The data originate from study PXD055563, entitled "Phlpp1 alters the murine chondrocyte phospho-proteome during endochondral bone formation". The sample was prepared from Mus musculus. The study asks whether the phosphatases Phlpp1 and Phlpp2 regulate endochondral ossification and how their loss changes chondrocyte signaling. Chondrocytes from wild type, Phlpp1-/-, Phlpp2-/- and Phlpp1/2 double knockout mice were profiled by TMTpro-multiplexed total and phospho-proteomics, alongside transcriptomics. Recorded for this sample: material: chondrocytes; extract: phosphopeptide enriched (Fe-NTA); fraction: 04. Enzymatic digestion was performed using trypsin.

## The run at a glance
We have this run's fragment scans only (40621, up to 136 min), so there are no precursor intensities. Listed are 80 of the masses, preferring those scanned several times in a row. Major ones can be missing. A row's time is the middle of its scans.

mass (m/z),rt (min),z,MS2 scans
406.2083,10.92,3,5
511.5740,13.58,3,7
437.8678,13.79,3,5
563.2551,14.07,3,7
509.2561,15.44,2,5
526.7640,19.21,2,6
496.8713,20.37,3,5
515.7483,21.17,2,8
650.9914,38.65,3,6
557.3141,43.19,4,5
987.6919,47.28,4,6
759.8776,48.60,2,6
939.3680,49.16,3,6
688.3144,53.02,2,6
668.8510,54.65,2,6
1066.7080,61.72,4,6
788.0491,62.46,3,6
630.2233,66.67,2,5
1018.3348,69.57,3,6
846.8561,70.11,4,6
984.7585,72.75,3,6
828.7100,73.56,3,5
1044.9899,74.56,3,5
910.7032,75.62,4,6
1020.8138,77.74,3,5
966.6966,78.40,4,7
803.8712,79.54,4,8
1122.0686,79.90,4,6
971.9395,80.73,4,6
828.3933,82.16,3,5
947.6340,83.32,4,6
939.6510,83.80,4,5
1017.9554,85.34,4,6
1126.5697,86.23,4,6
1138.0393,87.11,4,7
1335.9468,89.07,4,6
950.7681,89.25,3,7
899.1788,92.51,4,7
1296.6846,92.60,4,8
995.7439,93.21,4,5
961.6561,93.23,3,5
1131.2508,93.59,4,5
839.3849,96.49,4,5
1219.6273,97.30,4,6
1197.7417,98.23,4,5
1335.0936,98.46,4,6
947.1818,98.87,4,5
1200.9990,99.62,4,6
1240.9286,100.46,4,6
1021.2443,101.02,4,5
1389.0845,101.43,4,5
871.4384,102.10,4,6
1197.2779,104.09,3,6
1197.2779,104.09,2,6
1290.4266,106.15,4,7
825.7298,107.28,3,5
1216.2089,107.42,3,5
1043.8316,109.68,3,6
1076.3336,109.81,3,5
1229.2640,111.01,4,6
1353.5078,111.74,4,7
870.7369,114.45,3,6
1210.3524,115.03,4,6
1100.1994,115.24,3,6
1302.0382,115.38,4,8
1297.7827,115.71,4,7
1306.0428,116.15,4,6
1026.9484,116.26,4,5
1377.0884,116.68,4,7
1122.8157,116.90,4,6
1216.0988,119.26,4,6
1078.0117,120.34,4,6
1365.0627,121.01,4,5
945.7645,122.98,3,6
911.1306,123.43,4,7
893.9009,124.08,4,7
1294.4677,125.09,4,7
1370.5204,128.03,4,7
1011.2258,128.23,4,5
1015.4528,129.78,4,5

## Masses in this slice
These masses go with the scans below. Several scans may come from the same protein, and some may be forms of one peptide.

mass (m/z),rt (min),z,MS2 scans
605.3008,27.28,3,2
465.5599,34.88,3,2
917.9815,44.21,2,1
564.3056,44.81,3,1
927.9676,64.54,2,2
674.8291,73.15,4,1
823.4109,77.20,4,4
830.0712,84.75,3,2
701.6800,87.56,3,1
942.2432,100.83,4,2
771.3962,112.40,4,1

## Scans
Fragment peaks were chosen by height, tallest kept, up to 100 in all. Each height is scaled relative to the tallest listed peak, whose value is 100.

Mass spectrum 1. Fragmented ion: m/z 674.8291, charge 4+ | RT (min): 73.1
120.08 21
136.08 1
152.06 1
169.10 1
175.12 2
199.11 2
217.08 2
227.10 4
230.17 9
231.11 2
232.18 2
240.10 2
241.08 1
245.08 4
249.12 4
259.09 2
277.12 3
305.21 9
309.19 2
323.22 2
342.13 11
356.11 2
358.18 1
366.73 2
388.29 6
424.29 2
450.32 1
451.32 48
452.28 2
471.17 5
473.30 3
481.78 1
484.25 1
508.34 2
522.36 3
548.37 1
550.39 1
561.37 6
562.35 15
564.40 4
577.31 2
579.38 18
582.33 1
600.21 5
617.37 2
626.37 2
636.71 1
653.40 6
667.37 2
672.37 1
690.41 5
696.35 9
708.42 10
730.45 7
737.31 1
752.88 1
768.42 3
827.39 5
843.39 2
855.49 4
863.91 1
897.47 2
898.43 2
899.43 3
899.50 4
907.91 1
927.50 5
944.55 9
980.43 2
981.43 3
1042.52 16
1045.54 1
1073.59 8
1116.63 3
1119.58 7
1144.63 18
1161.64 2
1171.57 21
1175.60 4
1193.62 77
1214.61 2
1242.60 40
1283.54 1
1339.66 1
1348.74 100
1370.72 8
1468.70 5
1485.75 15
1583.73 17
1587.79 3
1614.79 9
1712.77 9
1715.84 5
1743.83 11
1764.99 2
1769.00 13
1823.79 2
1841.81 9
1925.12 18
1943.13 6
Candidate: (tmtpro)-RSS(ph)LVDEAPEDEEFEQK(tmtpro) [moderate, 65%]; alternatively (tmtpro)-RS(ph)SLVDEAPEDEEFEQK(tmtpro) [very low, 35%]
Positional isomers that this scan does not fully resolve.
Labelled peaks (first sequence):
451.32  y1
1242.60  b8
120.08  immonium F
1171.57  b7
1144.63  b8-H3PO4
579.38  y2
1583.73  b11
1042.52  b6
562.35  y2-NH3
1485.75  b11-H3PO4
1743.83  b13-H3PO4
342.13  internal-PED
708.42  y3
1712.77  b12
305.21  cleaved tag
1614.79  b12-H3PO4
1841.81  b13
944.55  b6-H3PO4
1073.59  b7-H3PO4
1370.72  b10-H3PO4
730.45  b4-H3PO4
561.37  y2-H2O
1468.70  b10
600.21  internal-PEDEE
690.41  y3-H2O
927.50  b5
471.17  internal-PEDE
855.49  y4
245.08  internal-DE
227.10  internal-PE
899.50  a5
249.12  internal-EF-CO
277.12  internal-EF
899.43  prec³⁺
259.09  internal-EE
1214.61  a8
1823.79  b13-H2O
217.08  internal-DE-CO
199.11  internal-PE-CO
617.37  b3-H3PO4
309.19  b3-H3PO4²⁺
1339.66  b9
358.18  b3²⁺
241.08  internal-EE-H2O
484.25  y5-NH3²⁺
169.10  internal-AP

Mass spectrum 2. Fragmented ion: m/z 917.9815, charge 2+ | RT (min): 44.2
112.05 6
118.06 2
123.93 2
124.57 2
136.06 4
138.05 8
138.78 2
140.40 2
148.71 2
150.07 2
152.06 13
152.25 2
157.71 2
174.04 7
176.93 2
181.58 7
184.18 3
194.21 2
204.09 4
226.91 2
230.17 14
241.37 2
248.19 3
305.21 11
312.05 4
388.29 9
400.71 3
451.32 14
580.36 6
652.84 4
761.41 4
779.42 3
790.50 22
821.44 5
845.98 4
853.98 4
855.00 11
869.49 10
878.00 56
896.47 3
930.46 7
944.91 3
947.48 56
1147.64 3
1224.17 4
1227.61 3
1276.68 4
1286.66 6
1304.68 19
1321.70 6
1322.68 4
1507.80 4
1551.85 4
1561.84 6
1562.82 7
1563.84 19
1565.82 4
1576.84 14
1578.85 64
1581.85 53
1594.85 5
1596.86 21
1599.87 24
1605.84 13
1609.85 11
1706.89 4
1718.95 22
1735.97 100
Candidate: (tmtpro)-GSSERGS(ph)PIEK(tmtpro) [high, 90%]
Labelled peaks:
947.48  b7-H3PO4
790.50  y4
451.32  y1
305.21  cleaved tag
1286.66  b10-H3PO4
580.36  y2
821.44  b5

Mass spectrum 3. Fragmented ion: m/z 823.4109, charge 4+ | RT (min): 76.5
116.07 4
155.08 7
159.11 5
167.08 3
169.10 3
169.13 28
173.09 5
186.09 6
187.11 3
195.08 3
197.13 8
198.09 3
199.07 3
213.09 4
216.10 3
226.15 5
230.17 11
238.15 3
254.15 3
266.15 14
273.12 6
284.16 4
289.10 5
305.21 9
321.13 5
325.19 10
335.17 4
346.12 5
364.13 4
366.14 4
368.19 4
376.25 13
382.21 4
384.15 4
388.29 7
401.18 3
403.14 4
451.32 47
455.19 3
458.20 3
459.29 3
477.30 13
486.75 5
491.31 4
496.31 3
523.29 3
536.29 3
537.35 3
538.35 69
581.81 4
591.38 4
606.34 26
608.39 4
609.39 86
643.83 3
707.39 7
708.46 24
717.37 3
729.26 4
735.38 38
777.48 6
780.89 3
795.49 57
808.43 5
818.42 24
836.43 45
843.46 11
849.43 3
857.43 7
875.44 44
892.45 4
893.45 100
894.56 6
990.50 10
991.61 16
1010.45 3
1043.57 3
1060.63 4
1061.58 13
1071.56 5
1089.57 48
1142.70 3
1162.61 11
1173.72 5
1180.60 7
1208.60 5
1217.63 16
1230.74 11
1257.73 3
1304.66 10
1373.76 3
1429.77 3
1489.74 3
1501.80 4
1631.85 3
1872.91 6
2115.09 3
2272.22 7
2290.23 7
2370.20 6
Candidate: (tmtpro)-ATEETGPVQSGQANC(cam)QGLS(ph)PVSVASK(tmtpro) [very high, 99%]
Labelled peaks:
893.45  b6
609.39  y3
538.35  y2
795.49  y5
1089.57  b8
451.32  y1
836.43  b5
875.44  b6-H2O
735.38  b4
169.13  internal-PV-CO
606.34  b3
708.46  y4
818.42  b5-H2O
991.61  y7
1217.63  b9
266.15  internal-PVS-H2O
1061.58  a8
376.25  b1
477.30  b2
1230.74  y10-H3PO4
990.50  b7
325.19  internal-PVQ
1304.66  b10
305.21  cleaved tag
197.13  internal-PV
707.39  a4
155.08  internal-GP
894.56  y6
777.48  y5-H2O
273.12  internal-QSG
186.09  internal-GQ
346.12  internal-ANC(cam)
1071.56  b8-H2O
808.43  a5
159.11  internal-VS-CO
1173.72  y9-H3PO4
289.10  internal-C(cam)Q
1060.63  y8-H3PO4
591.38  y3-H2O
364.13  internal-S(ph)PV
382.21  internal-GPVQ
284.16  internal-PVS
403.14  internal-NC(cam)Q
216.10  internal-QS
187.11  internal-VS
717.37  b4-H2O
459.29  b2-H2O
1489.74  b12
496.31  y7²⁺
254.15  internal-GPV
198.09  internal-QS-H2O
401.18  internal-QSGQ
169.10  internal-VS-H2O

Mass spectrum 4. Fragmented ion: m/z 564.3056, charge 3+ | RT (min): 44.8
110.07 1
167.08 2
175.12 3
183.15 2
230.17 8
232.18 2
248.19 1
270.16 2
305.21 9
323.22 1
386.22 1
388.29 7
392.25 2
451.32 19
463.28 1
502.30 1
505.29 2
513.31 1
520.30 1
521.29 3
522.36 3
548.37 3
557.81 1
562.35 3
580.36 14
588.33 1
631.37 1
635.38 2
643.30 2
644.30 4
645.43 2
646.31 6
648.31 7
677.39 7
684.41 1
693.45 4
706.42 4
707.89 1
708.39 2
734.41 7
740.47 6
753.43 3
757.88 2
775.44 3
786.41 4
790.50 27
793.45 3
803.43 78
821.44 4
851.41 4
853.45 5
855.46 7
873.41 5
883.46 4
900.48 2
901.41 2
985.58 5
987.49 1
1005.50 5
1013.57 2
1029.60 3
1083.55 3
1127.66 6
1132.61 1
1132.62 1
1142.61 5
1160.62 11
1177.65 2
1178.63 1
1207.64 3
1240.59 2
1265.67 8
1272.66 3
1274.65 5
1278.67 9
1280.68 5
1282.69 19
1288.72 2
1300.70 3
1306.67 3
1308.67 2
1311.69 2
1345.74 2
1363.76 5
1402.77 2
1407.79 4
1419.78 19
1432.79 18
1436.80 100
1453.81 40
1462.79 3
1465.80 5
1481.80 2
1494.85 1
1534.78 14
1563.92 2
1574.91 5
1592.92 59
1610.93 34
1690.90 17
Compared with scan 2, this peptide measures about 144.05 Da lighter. Recurring here: scan 2's y1, y2 and y4. Shifted by that mass: scan 2's b5 to 677.39 (b3 here).
Candidate: (tmtpro)-SERGS(ph)PIEK(tmtpro) [very high, 99%]
Labelled peaks:
803.43  b5-H3PO4
790.50  y4
451.32  y1
1690.90  prec
580.36  y2
305.21  cleaved tag
677.39  b3
734.41  b4
1142.61  b8-H3PO4
873.41  a5
706.42  a4
693.45  y3
521.29  b2
562.35  y2-H2O
392.25  b1
900.48  b6-H3PO4
1240.59  b8
901.41  b5
1013.57  b7-H3PO4

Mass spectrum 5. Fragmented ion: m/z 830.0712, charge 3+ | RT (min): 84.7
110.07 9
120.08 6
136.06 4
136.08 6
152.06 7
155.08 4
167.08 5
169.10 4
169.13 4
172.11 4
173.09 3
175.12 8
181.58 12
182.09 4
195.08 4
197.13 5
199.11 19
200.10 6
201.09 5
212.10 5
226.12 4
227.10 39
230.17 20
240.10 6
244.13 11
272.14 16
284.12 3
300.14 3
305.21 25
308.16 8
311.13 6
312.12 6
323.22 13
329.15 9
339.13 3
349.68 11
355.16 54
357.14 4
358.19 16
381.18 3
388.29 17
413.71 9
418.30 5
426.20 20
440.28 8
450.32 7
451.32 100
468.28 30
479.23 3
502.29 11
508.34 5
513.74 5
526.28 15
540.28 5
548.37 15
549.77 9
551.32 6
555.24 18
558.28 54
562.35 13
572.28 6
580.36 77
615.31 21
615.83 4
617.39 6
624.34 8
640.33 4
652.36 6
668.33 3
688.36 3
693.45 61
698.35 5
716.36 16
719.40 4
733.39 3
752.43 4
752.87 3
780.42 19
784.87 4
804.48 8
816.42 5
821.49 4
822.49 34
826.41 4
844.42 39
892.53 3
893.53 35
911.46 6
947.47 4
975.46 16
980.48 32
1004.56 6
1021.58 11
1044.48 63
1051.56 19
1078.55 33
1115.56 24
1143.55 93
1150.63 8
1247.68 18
Candidate: (tmtpro)-YM(ox)TQMS(ph)VPEQAELEK(tmtpro) [very high, 99%]
Labelled peaks:
451.32  y1
1143.55  b7-H3PO4
580.36  y2
1044.48  b6-H3PO4
693.45  y3
355.16  internal-PEQ
227.10  internal-PE
844.42  b4
893.53  y5
822.49  y4
468.28  b1
305.21  cleaved tag
615.31  b2
426.20  internal-PEQA
199.11  internal-PE-CO
780.42  b4-CH4SO
1247.68  y8
555.24  internal-PEQAE
716.36  b3
975.46  b5
562.35  y2-H2O
1021.58  y6
502.29  y6-H2O²⁺
329.15  internal-EQA
440.28  a1
804.48  y4-H2O
1150.63  y7
624.34  y8²⁺
136.08  immonium Y
311.13  internal-EQA-H2O
551.32  b2-CH4SO
200.10  internal-QA
1004.56  y6-NH3
652.36  b3-CH4SO
911.46  b5-CH4SO
197.13  internal-VP
816.42  a4
201.09  internal-AE
698.35  b3-H2O
169.13  internal-VP-CO
172.11  internal-QA-CO
615.83  y8-NH3²⁺
947.47  a5
826.41  b4-H2O
688.36  a3
668.33  internal-PEQAEL
173.09  internal-AE-CO

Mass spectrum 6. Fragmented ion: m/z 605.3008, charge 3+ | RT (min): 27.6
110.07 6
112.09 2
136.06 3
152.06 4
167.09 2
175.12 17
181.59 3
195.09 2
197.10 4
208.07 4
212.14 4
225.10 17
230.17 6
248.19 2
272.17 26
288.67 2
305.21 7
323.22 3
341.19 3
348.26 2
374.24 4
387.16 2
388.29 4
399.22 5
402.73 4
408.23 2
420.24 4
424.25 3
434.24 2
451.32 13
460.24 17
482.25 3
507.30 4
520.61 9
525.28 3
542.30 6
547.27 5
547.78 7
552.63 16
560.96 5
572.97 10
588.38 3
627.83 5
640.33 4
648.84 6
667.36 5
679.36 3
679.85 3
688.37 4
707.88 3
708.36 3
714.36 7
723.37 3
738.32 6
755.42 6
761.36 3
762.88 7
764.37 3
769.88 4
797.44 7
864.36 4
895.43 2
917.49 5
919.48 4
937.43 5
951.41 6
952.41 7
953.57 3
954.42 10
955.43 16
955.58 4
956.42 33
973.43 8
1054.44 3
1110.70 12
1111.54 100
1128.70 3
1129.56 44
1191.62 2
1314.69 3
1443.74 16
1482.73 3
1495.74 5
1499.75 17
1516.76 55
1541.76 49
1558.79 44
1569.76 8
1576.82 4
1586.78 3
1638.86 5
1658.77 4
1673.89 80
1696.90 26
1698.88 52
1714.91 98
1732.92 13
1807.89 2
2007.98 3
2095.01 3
Candidate: (tmtpro)-DRVEDNSVRS(ph)PR [high, 85%]; alternatively other [very low, 15%]
Labelled peaks:
272.17  y2
175.12  y1
460.24  b5²⁺
797.44  y7-H3PO4
305.21  cleaved tag
648.84  y11-H3PO4²⁺
399.22  y7-H3PO4²⁺
688.37  b9²⁺
402.73  b4²⁺
919.48  b5
420.24  b1
679.36  b9-H2O²⁺
679.85  b9-NH3²⁺
341.19  y3-H3PO4
112.09  immonium R-NH3
288.67  b2²⁺

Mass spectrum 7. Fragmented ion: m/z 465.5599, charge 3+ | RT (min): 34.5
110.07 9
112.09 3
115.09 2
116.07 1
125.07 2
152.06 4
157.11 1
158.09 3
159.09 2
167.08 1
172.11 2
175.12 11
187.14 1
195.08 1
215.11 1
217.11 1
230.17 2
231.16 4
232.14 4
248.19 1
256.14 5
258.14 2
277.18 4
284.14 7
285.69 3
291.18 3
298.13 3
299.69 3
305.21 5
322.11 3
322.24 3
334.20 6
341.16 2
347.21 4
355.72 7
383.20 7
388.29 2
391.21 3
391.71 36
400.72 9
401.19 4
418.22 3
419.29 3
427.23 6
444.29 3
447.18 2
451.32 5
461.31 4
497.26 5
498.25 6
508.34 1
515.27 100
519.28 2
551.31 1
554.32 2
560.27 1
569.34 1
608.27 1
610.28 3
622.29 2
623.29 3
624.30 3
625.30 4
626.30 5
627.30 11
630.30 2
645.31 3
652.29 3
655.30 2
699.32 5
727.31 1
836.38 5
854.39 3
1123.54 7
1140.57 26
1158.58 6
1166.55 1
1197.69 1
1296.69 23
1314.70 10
Candidate: (tmtpro)-RHS(ph)DPWGR [very high, 99%]
Labelled peaks:
515.27  y4
391.71  b4-H3PO4²⁺
175.12  y1
110.07  immonium H
284.14  internal-PW
498.25  y4-NH3
334.20  b3-H3PO4²⁺
497.26  y4-H2O
699.32  y6-H3PO4
305.21  cleaved tag
256.14  internal-PW-CO
836.38  y7-H3PO4
232.14  y2
231.16  b1²⁺
461.31  b1
401.19  y3-NH3
158.09  y1-NH3
418.22  y3
112.09  immonium R-NH3
299.69  b2²⁺
291.18  b2-NH3²⁺
159.09  immonium W
341.16  internal-PWG
258.14  y4²⁺
630.30  y5
215.11  y2-NH3
157.11  y1-H2O

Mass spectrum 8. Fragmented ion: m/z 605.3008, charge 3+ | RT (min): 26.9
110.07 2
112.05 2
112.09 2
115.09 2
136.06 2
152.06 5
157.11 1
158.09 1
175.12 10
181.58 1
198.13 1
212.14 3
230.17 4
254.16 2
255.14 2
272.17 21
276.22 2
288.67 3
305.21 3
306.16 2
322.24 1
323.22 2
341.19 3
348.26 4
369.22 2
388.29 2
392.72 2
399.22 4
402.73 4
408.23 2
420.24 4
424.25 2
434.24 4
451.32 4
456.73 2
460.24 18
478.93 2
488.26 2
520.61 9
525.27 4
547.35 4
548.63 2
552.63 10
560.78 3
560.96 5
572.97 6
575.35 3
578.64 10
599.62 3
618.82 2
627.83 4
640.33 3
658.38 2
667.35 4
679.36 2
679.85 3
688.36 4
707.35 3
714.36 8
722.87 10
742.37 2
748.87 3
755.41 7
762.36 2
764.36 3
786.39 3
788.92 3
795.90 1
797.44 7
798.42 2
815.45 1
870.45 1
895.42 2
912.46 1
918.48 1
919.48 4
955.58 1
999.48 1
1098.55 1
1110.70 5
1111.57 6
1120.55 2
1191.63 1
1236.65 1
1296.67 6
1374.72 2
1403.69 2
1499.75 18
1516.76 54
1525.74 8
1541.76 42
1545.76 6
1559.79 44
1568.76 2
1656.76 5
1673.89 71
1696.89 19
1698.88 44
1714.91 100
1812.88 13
Same precursor as scan 6. Shared peaks include scan 6's b1, b2²⁺, b4²⁺, b5, b5²⁺, b9²⁺, y1 and y2.
Candidate: (tmtpro)-DRVEDNSVRS(ph)PR [very high, 99%]
Labelled peaks:
272.17  y2
460.24  b5²⁺
175.12  y1
722.87  b10-H3PO4²⁺
797.44  y7-H3PO4
1296.67  y11-H3PO4
420.24  b1
919.48  b5
688.36  b9²⁺
402.73  b4²⁺
399.22  y7-H3PO4²⁺
599.62  prec-NH3³⁺
288.67  b2²⁺
560.78  b7²⁺
679.85  b9-NH3²⁺
305.21  cleaved tag
341.19  y3-H3PO4
112.09  immonium R-NH3
895.42  y7
658.38  b3-NH3
254.16  y2-H2O
255.14  y2-NH3
456.73  y8-H3PO4²⁺
1120.55  b7
679.36  b9-H2O²⁺
158.09  y1-NH3
157.11  y1-H2O
912.46  y8-H3PO4

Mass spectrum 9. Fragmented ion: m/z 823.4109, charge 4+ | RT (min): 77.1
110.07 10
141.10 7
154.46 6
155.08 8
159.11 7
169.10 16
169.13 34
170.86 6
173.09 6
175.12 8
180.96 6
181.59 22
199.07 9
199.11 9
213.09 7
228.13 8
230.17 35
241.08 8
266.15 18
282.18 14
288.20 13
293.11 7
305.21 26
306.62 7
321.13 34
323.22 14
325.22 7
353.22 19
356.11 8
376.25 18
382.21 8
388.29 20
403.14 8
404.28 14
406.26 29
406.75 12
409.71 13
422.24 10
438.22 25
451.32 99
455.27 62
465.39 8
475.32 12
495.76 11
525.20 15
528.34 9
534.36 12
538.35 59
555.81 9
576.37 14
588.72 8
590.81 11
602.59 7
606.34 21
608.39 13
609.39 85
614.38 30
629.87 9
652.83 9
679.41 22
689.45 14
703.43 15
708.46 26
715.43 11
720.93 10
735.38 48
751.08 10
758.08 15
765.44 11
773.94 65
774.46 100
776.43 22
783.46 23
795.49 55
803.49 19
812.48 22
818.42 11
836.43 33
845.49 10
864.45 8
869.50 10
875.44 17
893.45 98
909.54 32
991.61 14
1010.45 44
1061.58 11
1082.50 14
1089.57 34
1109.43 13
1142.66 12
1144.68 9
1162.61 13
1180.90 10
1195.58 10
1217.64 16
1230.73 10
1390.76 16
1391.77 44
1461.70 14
Same precursor as scan 3. Recurring here: scan 3's b8, b9, y1, y2, y3, y4, y5 and y7.
Candidate: (tmtpro)-ATEETGPVQSGQANC(cam)QGLS(ph)PVSVASK(tmtpro) [very high, 98%]
Labelled peaks:
451.32  y1
893.45  b6
609.39  y3
538.35  y2
795.49  y5
735.38  b4
1089.57  b8
836.43  b5
305.21  cleaved tag
708.46  y4
606.34  b3
376.25  b1
875.44  b6-H2O
1217.64  b9
991.61  y7
818.42  b5-H2O
1061.58  a8
1230.73  y10-H3PO4
403.14  internal-NC(cam)Q
382.21  internal-GPVQ

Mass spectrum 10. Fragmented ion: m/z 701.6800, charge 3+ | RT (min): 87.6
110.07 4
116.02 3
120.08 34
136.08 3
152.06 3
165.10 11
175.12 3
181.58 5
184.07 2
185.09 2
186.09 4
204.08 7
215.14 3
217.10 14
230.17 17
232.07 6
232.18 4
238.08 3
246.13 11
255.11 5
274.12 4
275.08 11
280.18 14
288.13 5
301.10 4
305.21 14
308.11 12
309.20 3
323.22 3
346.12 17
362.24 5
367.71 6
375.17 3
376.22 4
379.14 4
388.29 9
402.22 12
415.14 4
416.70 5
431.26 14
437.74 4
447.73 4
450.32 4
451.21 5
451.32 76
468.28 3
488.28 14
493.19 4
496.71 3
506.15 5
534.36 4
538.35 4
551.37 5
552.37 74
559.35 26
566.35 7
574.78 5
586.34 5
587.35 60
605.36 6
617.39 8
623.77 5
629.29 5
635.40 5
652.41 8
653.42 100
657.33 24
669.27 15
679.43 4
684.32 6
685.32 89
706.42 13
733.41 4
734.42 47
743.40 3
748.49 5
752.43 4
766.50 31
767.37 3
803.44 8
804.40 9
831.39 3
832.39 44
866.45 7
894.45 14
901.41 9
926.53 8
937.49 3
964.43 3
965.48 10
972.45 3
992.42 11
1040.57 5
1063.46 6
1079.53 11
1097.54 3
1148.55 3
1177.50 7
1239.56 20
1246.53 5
Candidate: (tmtpro)-GS(ph)GVFC(cam)ANC(cam)LTTK(tmtpro) [very high, 99%]
Labelled peaks:
653.42  y3
685.32  b4
451.32  y1
552.37  y2
587.35  b4-H3PO4
734.42  b5-H3PO4
832.39  b5
120.08  immonium F
766.50  y4
657.33  a4
1239.56  b9-H3PO4
346.12  internal-C(cam)AN
305.21  cleaved tag
894.45  b6-H3PO4
488.28  b3-H3PO4
431.26  b2-H3PO4
308.11  internal-FC(cam)
246.13  internal-C(cam)L-CO
992.42  b6
275.08  internal-NC(cam)
1079.53  b8-H3PO4
965.48  b7-H3PO4
804.40  a5
926.53  y5
1177.50  b8
204.08  internal-C(cam)A-CO
1063.46  b7
232.07  internal-C(cam)A
635.40  y3-H2O
362.24  b1
1040.57  y6
748.49  y4-H2O
506.15  internal-C(cam)ANC(cam)
534.36  y2-H2O
493.19  internal-FC(cam)AN
274.12  internal-C(cam)L
379.14  internal-FC(cam)A
186.09  internal-AN
375.17  internal-C(cam)LT
215.14  internal-LT
964.43  a6

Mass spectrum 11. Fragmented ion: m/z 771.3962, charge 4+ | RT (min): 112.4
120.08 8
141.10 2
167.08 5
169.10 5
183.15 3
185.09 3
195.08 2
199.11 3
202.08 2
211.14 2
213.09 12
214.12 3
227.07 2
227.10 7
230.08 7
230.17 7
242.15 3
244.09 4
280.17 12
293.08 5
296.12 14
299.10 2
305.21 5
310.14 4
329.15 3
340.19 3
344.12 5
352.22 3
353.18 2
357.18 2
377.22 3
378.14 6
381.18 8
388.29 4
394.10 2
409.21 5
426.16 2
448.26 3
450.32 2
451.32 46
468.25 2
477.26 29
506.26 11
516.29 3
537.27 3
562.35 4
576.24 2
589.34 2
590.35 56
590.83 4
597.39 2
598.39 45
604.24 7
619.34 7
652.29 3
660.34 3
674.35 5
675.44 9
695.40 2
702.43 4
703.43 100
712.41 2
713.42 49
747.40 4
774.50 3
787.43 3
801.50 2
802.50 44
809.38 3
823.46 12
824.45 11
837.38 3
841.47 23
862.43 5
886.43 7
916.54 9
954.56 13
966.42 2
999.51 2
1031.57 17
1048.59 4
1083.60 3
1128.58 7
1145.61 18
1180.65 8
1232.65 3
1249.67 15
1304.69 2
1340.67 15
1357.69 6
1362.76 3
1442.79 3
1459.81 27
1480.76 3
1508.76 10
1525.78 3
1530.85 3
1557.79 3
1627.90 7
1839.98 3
Candidate: (tmtpro)-GDLLVNDNPDPAPLS(ph)PELQDFK(tmtpro) [very high, 99%]
Labelled peaks:
703.43  b4
590.35  b3
713.42  y3
451.32  y1
598.39  y2
802.50  b5
477.26  b2
1459.81  y10-H3PO4
841.47  y4
1145.61  b8
1031.57  b7
1249.67  y8-H3PO4
1340.67  b10-NH3
954.56  y5
823.46  y4-H2O
213.09  internal-PD
824.45  y4-NH3
1508.76  b12-NH3
675.44  a4
916.54  b6
120.08  immonium F
1180.65  y7
381.18  internal-PDPA
230.08  internal-ND
604.24  internal-PLS(ph)PE
1128.58  b8-NH3
227.10  internal-PE
1627.90  y12-H3PO4
1357.69  b10
378.14  internal-PLS(ph)
305.21  cleaved tag
169.10  internal-PA
344.12  internal-NDN
562.35  a3
590.83  y7²⁺
310.14  internal-PDP
244.09  internal-QD
774.50  a5
242.15  internal-LQ
1530.85  y11-H3PO4
1083.60  y6
329.15  internal-VND
1557.79  y10
214.12  internal-VN
1525.78  b12
183.15  internal-PL-CO
199.11  internal-PE-CO
1839.98  y14-H3PO4
340.19  internal-PEL
1362.76  y9-H3PO4
185.09  internal-PD-CO
357.18  internal-LQD
141.10  internal-PA-CO
695.40  y3-H2O
211.14  internal-PL
202.08  internal-ND-CO
394.10  internal-S(ph)PE
468.25  internal-PELQ

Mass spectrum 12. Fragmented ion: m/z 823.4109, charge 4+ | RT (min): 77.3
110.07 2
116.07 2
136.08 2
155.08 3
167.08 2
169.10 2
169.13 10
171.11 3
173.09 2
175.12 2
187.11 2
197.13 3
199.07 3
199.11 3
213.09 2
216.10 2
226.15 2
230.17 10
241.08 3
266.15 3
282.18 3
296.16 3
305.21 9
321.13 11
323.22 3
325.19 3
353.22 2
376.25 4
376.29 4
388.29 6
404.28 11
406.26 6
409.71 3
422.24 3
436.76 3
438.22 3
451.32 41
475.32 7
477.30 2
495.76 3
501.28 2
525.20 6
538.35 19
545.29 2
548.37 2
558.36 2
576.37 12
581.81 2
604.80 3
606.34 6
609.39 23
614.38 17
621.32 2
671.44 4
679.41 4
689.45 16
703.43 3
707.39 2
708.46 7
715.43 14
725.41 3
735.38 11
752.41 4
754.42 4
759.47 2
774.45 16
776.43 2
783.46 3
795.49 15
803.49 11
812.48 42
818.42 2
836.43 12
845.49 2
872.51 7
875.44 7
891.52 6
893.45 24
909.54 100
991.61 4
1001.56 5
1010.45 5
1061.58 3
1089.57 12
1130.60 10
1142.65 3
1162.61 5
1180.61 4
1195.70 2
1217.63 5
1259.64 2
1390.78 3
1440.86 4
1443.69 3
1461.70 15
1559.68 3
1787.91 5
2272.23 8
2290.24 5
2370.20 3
The same precursor as scan 3. Shared peaks include scan 3's b8, b9, y1, y2, y3, y4, y5 and y7.
Candidate: (tmtpro)-ATEETGPVQSGQANC(cam)QGLS(ph)PVSVASK(tmtpro) [high, 90%]; alternatively (tmtpro)-ATEETGPVQS(ph)GQANC(cam)QGLSPVSVASK(tmtpro) [very low, 5%]
Positional isomers that this scan does not fully resolve.
Labelled peaks (first sequence):
451.32  y1
893.45  b6
609.39  y3
538.35  y2
795.49  y5
1089.57  b8
836.43  b5
735.38  b4
305.21  cleaved tag
708.46  y4
875.44  b6-H2O
606.34  b3
1217.63  b9
376.25  b1
991.61  y7
1061.58  a8
325.19  internal-PVQ
477.30  b2
818.42  b5-H2O
707.39  a4

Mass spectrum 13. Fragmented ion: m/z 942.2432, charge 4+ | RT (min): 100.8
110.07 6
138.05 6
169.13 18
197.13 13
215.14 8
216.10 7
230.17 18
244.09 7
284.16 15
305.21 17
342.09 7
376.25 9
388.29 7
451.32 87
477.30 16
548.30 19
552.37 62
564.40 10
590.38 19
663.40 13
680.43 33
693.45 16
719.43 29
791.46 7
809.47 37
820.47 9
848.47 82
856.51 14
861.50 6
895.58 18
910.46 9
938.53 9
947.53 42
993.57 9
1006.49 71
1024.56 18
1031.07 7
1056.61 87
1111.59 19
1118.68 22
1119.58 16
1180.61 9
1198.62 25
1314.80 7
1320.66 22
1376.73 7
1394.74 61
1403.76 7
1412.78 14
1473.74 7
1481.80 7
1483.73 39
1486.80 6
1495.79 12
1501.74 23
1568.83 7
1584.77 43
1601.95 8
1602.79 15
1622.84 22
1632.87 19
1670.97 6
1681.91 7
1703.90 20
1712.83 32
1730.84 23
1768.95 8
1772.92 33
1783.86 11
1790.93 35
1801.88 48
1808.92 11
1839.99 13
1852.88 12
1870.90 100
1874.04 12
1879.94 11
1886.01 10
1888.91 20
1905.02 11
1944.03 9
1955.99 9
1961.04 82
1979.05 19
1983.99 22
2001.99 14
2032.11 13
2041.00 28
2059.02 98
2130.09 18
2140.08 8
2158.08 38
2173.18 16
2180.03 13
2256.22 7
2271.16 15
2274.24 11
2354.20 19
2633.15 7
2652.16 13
Candidate: (tmtpro)-GADILRGS(ph)PSYTQASLGVLTPVSSSQEQTK(tmtpro) [high, 95%]
Labelled peaks:
1870.90  b15-H2O
2059.02  b17
1056.61  b8-H3PO4
451.32  y1
1961.04  b17-H3PO4
552.37  y2
1394.74  y10
1801.88  b14
1584.77  b12-H2O
1483.73  b11-H2O
2158.08  b18
809.47  y4
1790.93  b15-H3PO4
680.43  y3
1712.83  b13-H2O
2041.00  b17-H2O
1198.62  y8
1501.74  b11
1730.84  b13
1983.99  b16-H2O
1320.66  b10-H2O
1888.91  b15
1703.90  b14-H3PO4
2354.20  b20-H2O
1632.87  b13-H3PO4
548.30  b3
1111.59  y7
169.13  internal-PV-CO
1024.56  y6
2130.09  a18
305.21  cleaved tag
2173.18  b19-H3PO4
284.16  internal-PVS
1602.79  b12
2271.16  b19
2001.99  b16
663.40  y3-NH3
197.13  internal-PV
1495.79  y11
1783.86  b14-H2O
2274.24  b20-H3PO4
1180.61  y8-H2O
2140.08  b18-H2O
215.14  internal-LT
1473.74  a11
791.46  y4-H2O
216.10  internal-SQ
1403.76  b11-H3PO4
1376.73  y10-H2O

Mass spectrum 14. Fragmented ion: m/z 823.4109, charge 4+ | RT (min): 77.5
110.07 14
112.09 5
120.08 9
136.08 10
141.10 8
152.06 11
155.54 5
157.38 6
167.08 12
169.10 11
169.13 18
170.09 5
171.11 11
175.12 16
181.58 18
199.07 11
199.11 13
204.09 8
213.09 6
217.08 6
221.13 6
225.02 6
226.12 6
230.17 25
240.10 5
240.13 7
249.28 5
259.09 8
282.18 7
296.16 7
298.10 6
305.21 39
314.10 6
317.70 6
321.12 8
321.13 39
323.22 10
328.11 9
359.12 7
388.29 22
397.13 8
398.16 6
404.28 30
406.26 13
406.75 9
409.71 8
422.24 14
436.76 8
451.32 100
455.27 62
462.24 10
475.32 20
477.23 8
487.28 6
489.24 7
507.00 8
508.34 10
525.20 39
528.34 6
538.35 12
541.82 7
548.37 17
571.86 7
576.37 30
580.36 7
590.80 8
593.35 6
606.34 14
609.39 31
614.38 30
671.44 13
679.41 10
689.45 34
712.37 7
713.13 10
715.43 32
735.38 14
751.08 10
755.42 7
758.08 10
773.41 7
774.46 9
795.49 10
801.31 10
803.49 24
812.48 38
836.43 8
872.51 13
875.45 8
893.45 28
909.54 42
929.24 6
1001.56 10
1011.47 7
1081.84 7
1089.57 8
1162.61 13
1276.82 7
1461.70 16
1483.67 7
Same precursor as scan 3. The peaks in common include scan 3's b4, b5, b6, b8, y1, y2, y3 and y5.
Candidate: (tmtpro)-ATEETGPVQSGQANC(cam)QGLS(ph)PVSVASK(tmtpro) [moderate, 65%]; alternatively (tmtpro)-ATEETGPVQS(ph)GQANC(cam)QGLSPVSVASK(tmtpro) [very low, 20%]
Positional isomers that this scan does not fully resolve.
Labelled peaks (first sequence):
451.32  y1
305.21  cleaved tag
609.39  y3
893.45  b6
735.38  b4
606.34  b3
538.35  y2
795.49  y5
836.43  b5
1089.57  b8
875.45  b6-H2O

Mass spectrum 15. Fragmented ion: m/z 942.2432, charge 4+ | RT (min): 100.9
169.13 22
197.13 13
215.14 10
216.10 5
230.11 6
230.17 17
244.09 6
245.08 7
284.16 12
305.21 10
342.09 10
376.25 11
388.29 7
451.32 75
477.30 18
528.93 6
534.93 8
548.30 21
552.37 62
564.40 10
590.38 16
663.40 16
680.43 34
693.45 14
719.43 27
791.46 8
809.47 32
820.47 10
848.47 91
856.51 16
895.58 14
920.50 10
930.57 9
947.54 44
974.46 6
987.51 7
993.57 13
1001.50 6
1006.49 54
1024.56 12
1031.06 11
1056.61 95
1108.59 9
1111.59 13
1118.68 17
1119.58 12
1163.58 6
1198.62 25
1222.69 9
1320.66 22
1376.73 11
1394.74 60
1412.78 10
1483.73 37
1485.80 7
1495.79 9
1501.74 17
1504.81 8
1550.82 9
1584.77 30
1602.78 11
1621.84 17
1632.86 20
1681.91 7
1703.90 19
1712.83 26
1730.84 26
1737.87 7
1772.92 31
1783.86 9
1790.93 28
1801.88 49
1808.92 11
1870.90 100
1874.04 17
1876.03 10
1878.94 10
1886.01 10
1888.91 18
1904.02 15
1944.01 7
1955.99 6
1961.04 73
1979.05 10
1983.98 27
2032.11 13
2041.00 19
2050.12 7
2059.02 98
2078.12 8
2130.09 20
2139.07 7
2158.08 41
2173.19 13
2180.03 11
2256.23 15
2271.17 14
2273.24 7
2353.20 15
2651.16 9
The same precursor as scan 13 and at about the same time. Shared peaks include that scan's y2, y3, y4, y6, y7, y8, y10 and y11.
Candidate: (tmtpro)-GADILRGS(ph)PSYTQASLGVLTPVSSSQEQTK(tmtpro) [high, 95%]
Labelled peaks:
1870.90  b15-H2O
2059.02  b17
1056.61  b8-H3PO4
451.32  y1
1961.04  b17-H3PO4
552.37  y2
1394.74  y10
1801.88  b14
2158.08  b18
1483.73  b11-H2O
680.43  y3
809.47  y4
1584.77  b12-H2O
1790.93  b15-H3PO4
1983.98  b16-H2O
1730.84  b13
1712.83  b13-H2O
1198.62  y8
169.13  internal-PV-CO
1320.66  b10-H2O
548.30  b3
2130.09  a18
1632.86  b13-H3PO4
1703.90  b14-H3PO4
2041.00  b17-H2O
1888.91  b15
1501.74  b11
663.40  y3-NH3
1904.02  b16-H3PO4
2271.17  b19
197.13  internal-PV
2173.19  b19-H3PO4
1111.59  y7
284.16  internal-PVS
1024.56  y6
1602.78  b12
1376.73  y10-H2O
305.21  cleaved tag
920.50  y5-NH3
215.14  internal-LT
930.57  b6
1495.79  y11
1783.86  b14-H2O
1504.81  b12-H3PO4
791.46  y4-H2O
1001.50  b16²⁺
230.11  internal-TQ
216.10  internal-SQ

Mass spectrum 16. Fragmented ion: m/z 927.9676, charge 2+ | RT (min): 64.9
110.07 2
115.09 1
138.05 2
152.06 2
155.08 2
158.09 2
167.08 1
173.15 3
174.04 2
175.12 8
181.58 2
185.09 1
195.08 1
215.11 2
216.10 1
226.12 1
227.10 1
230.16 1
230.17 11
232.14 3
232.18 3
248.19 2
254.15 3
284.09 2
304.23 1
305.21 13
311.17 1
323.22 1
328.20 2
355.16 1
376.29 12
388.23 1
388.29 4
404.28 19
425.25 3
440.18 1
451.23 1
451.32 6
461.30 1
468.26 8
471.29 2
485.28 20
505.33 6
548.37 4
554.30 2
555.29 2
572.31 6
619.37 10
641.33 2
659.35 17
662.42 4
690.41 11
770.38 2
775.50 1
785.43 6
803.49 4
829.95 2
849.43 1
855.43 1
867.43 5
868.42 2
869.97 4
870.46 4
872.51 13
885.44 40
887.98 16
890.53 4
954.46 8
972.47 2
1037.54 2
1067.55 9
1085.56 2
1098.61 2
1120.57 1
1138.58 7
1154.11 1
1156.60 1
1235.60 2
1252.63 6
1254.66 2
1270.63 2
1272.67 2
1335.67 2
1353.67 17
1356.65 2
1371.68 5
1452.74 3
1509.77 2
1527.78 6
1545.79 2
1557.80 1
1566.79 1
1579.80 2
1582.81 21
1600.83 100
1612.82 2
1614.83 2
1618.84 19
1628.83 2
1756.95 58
Candidate: (tmtpro)-VTNAIS(ph)PESSPGVGR [very high, 99%]
Labelled peaks:
885.44  y9
485.28  y5
404.28  b1
1353.67  y14-H3PO4
659.35  y7
305.21  cleaved tag
872.51  b6-H3PO4
376.29  a1
690.41  b4
619.37  b3
1067.55  b7
175.12  y1
954.46  y10-H3PO4
468.26  y5-NH3
1138.58  y12-H3PO4
505.33  b2
572.31  y6
1252.63  y13-H3PO4
867.43  y9-H2O
803.49  b5
662.42  a4
254.15  internal-PGV
232.14  y2
1098.61  b8-H3PO4
158.09  y1-NH3
554.30  y6-H2O
770.38  y8-H2O
868.42  y9-NH3
1272.67  b10-H3PO4
215.11  y2-NH3
555.29  y6-NH3
641.33  y7-H2O
775.50  a5
388.23  y4
311.17  internal-PGVG

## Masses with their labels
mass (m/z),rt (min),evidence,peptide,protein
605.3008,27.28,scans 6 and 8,(tmtpro)-DRVEDNSVRS(ph)PR,Phf3
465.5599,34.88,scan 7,(tmtpro)-RHS(ph)DPWGR,Phf3
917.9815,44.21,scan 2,(tmtpro)-GSSERGS(ph)PIEK(tmtpro),Trps1
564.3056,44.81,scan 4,(tmtpro)-SERGS(ph)PIEK(tmtpro),Trps1
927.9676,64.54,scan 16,(tmtpro)-VTNAIS(ph)PESSPGVGR,Pcm1
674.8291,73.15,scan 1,(tmtpro)-RSS(ph)LVDEAPEDEEFEQK(tmtpro) (site uncertain),Pcm1
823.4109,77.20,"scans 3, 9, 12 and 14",(tmtpro)-ATEETGPVQSGQANC(cam)QGLS(ph)PVSVASK(tmtpro),Trps1
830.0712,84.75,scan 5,(tmtpro)-YM(ox)TQMS(ph)VPEQAELEK(tmtpro),Pcm1
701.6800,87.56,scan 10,(tmtpro)-GS(ph)GVFC(cam)ANC(cam)LTTK(tmtpro),Trps1
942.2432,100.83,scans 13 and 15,(tmtpro)-GADILRGS(ph)PSYTQASLGVLTPVSSSQEQTK(tmtpro),a variant or close relative of Trps1
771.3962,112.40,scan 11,(tmtpro)-GDLLVNDNPDPAPLS(ph)PELQDFK(tmtpro),Trps1

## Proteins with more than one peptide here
- Scans 1, 5 and 16: 3 peptides of Pericentriolar material 1 protein (Pcm1, Q9R0L6). These scans cover residues 60-74, 88-102 and 643-659 of its 2025 residues.
- Scans 2, 3, 4, 9, 10, 11, 12, 13, 14 and 15: 6 peptides of Zinc finger transcription factor Trps1 (Trps1, Q925H1) or of its close relatives.
- Scans 6, 7 and 8: 2 peptides of PHD finger protein 3 (Phf3, B2RQG2). These scans cover residues 116-127 and 1880-1887 of its 2025 residues.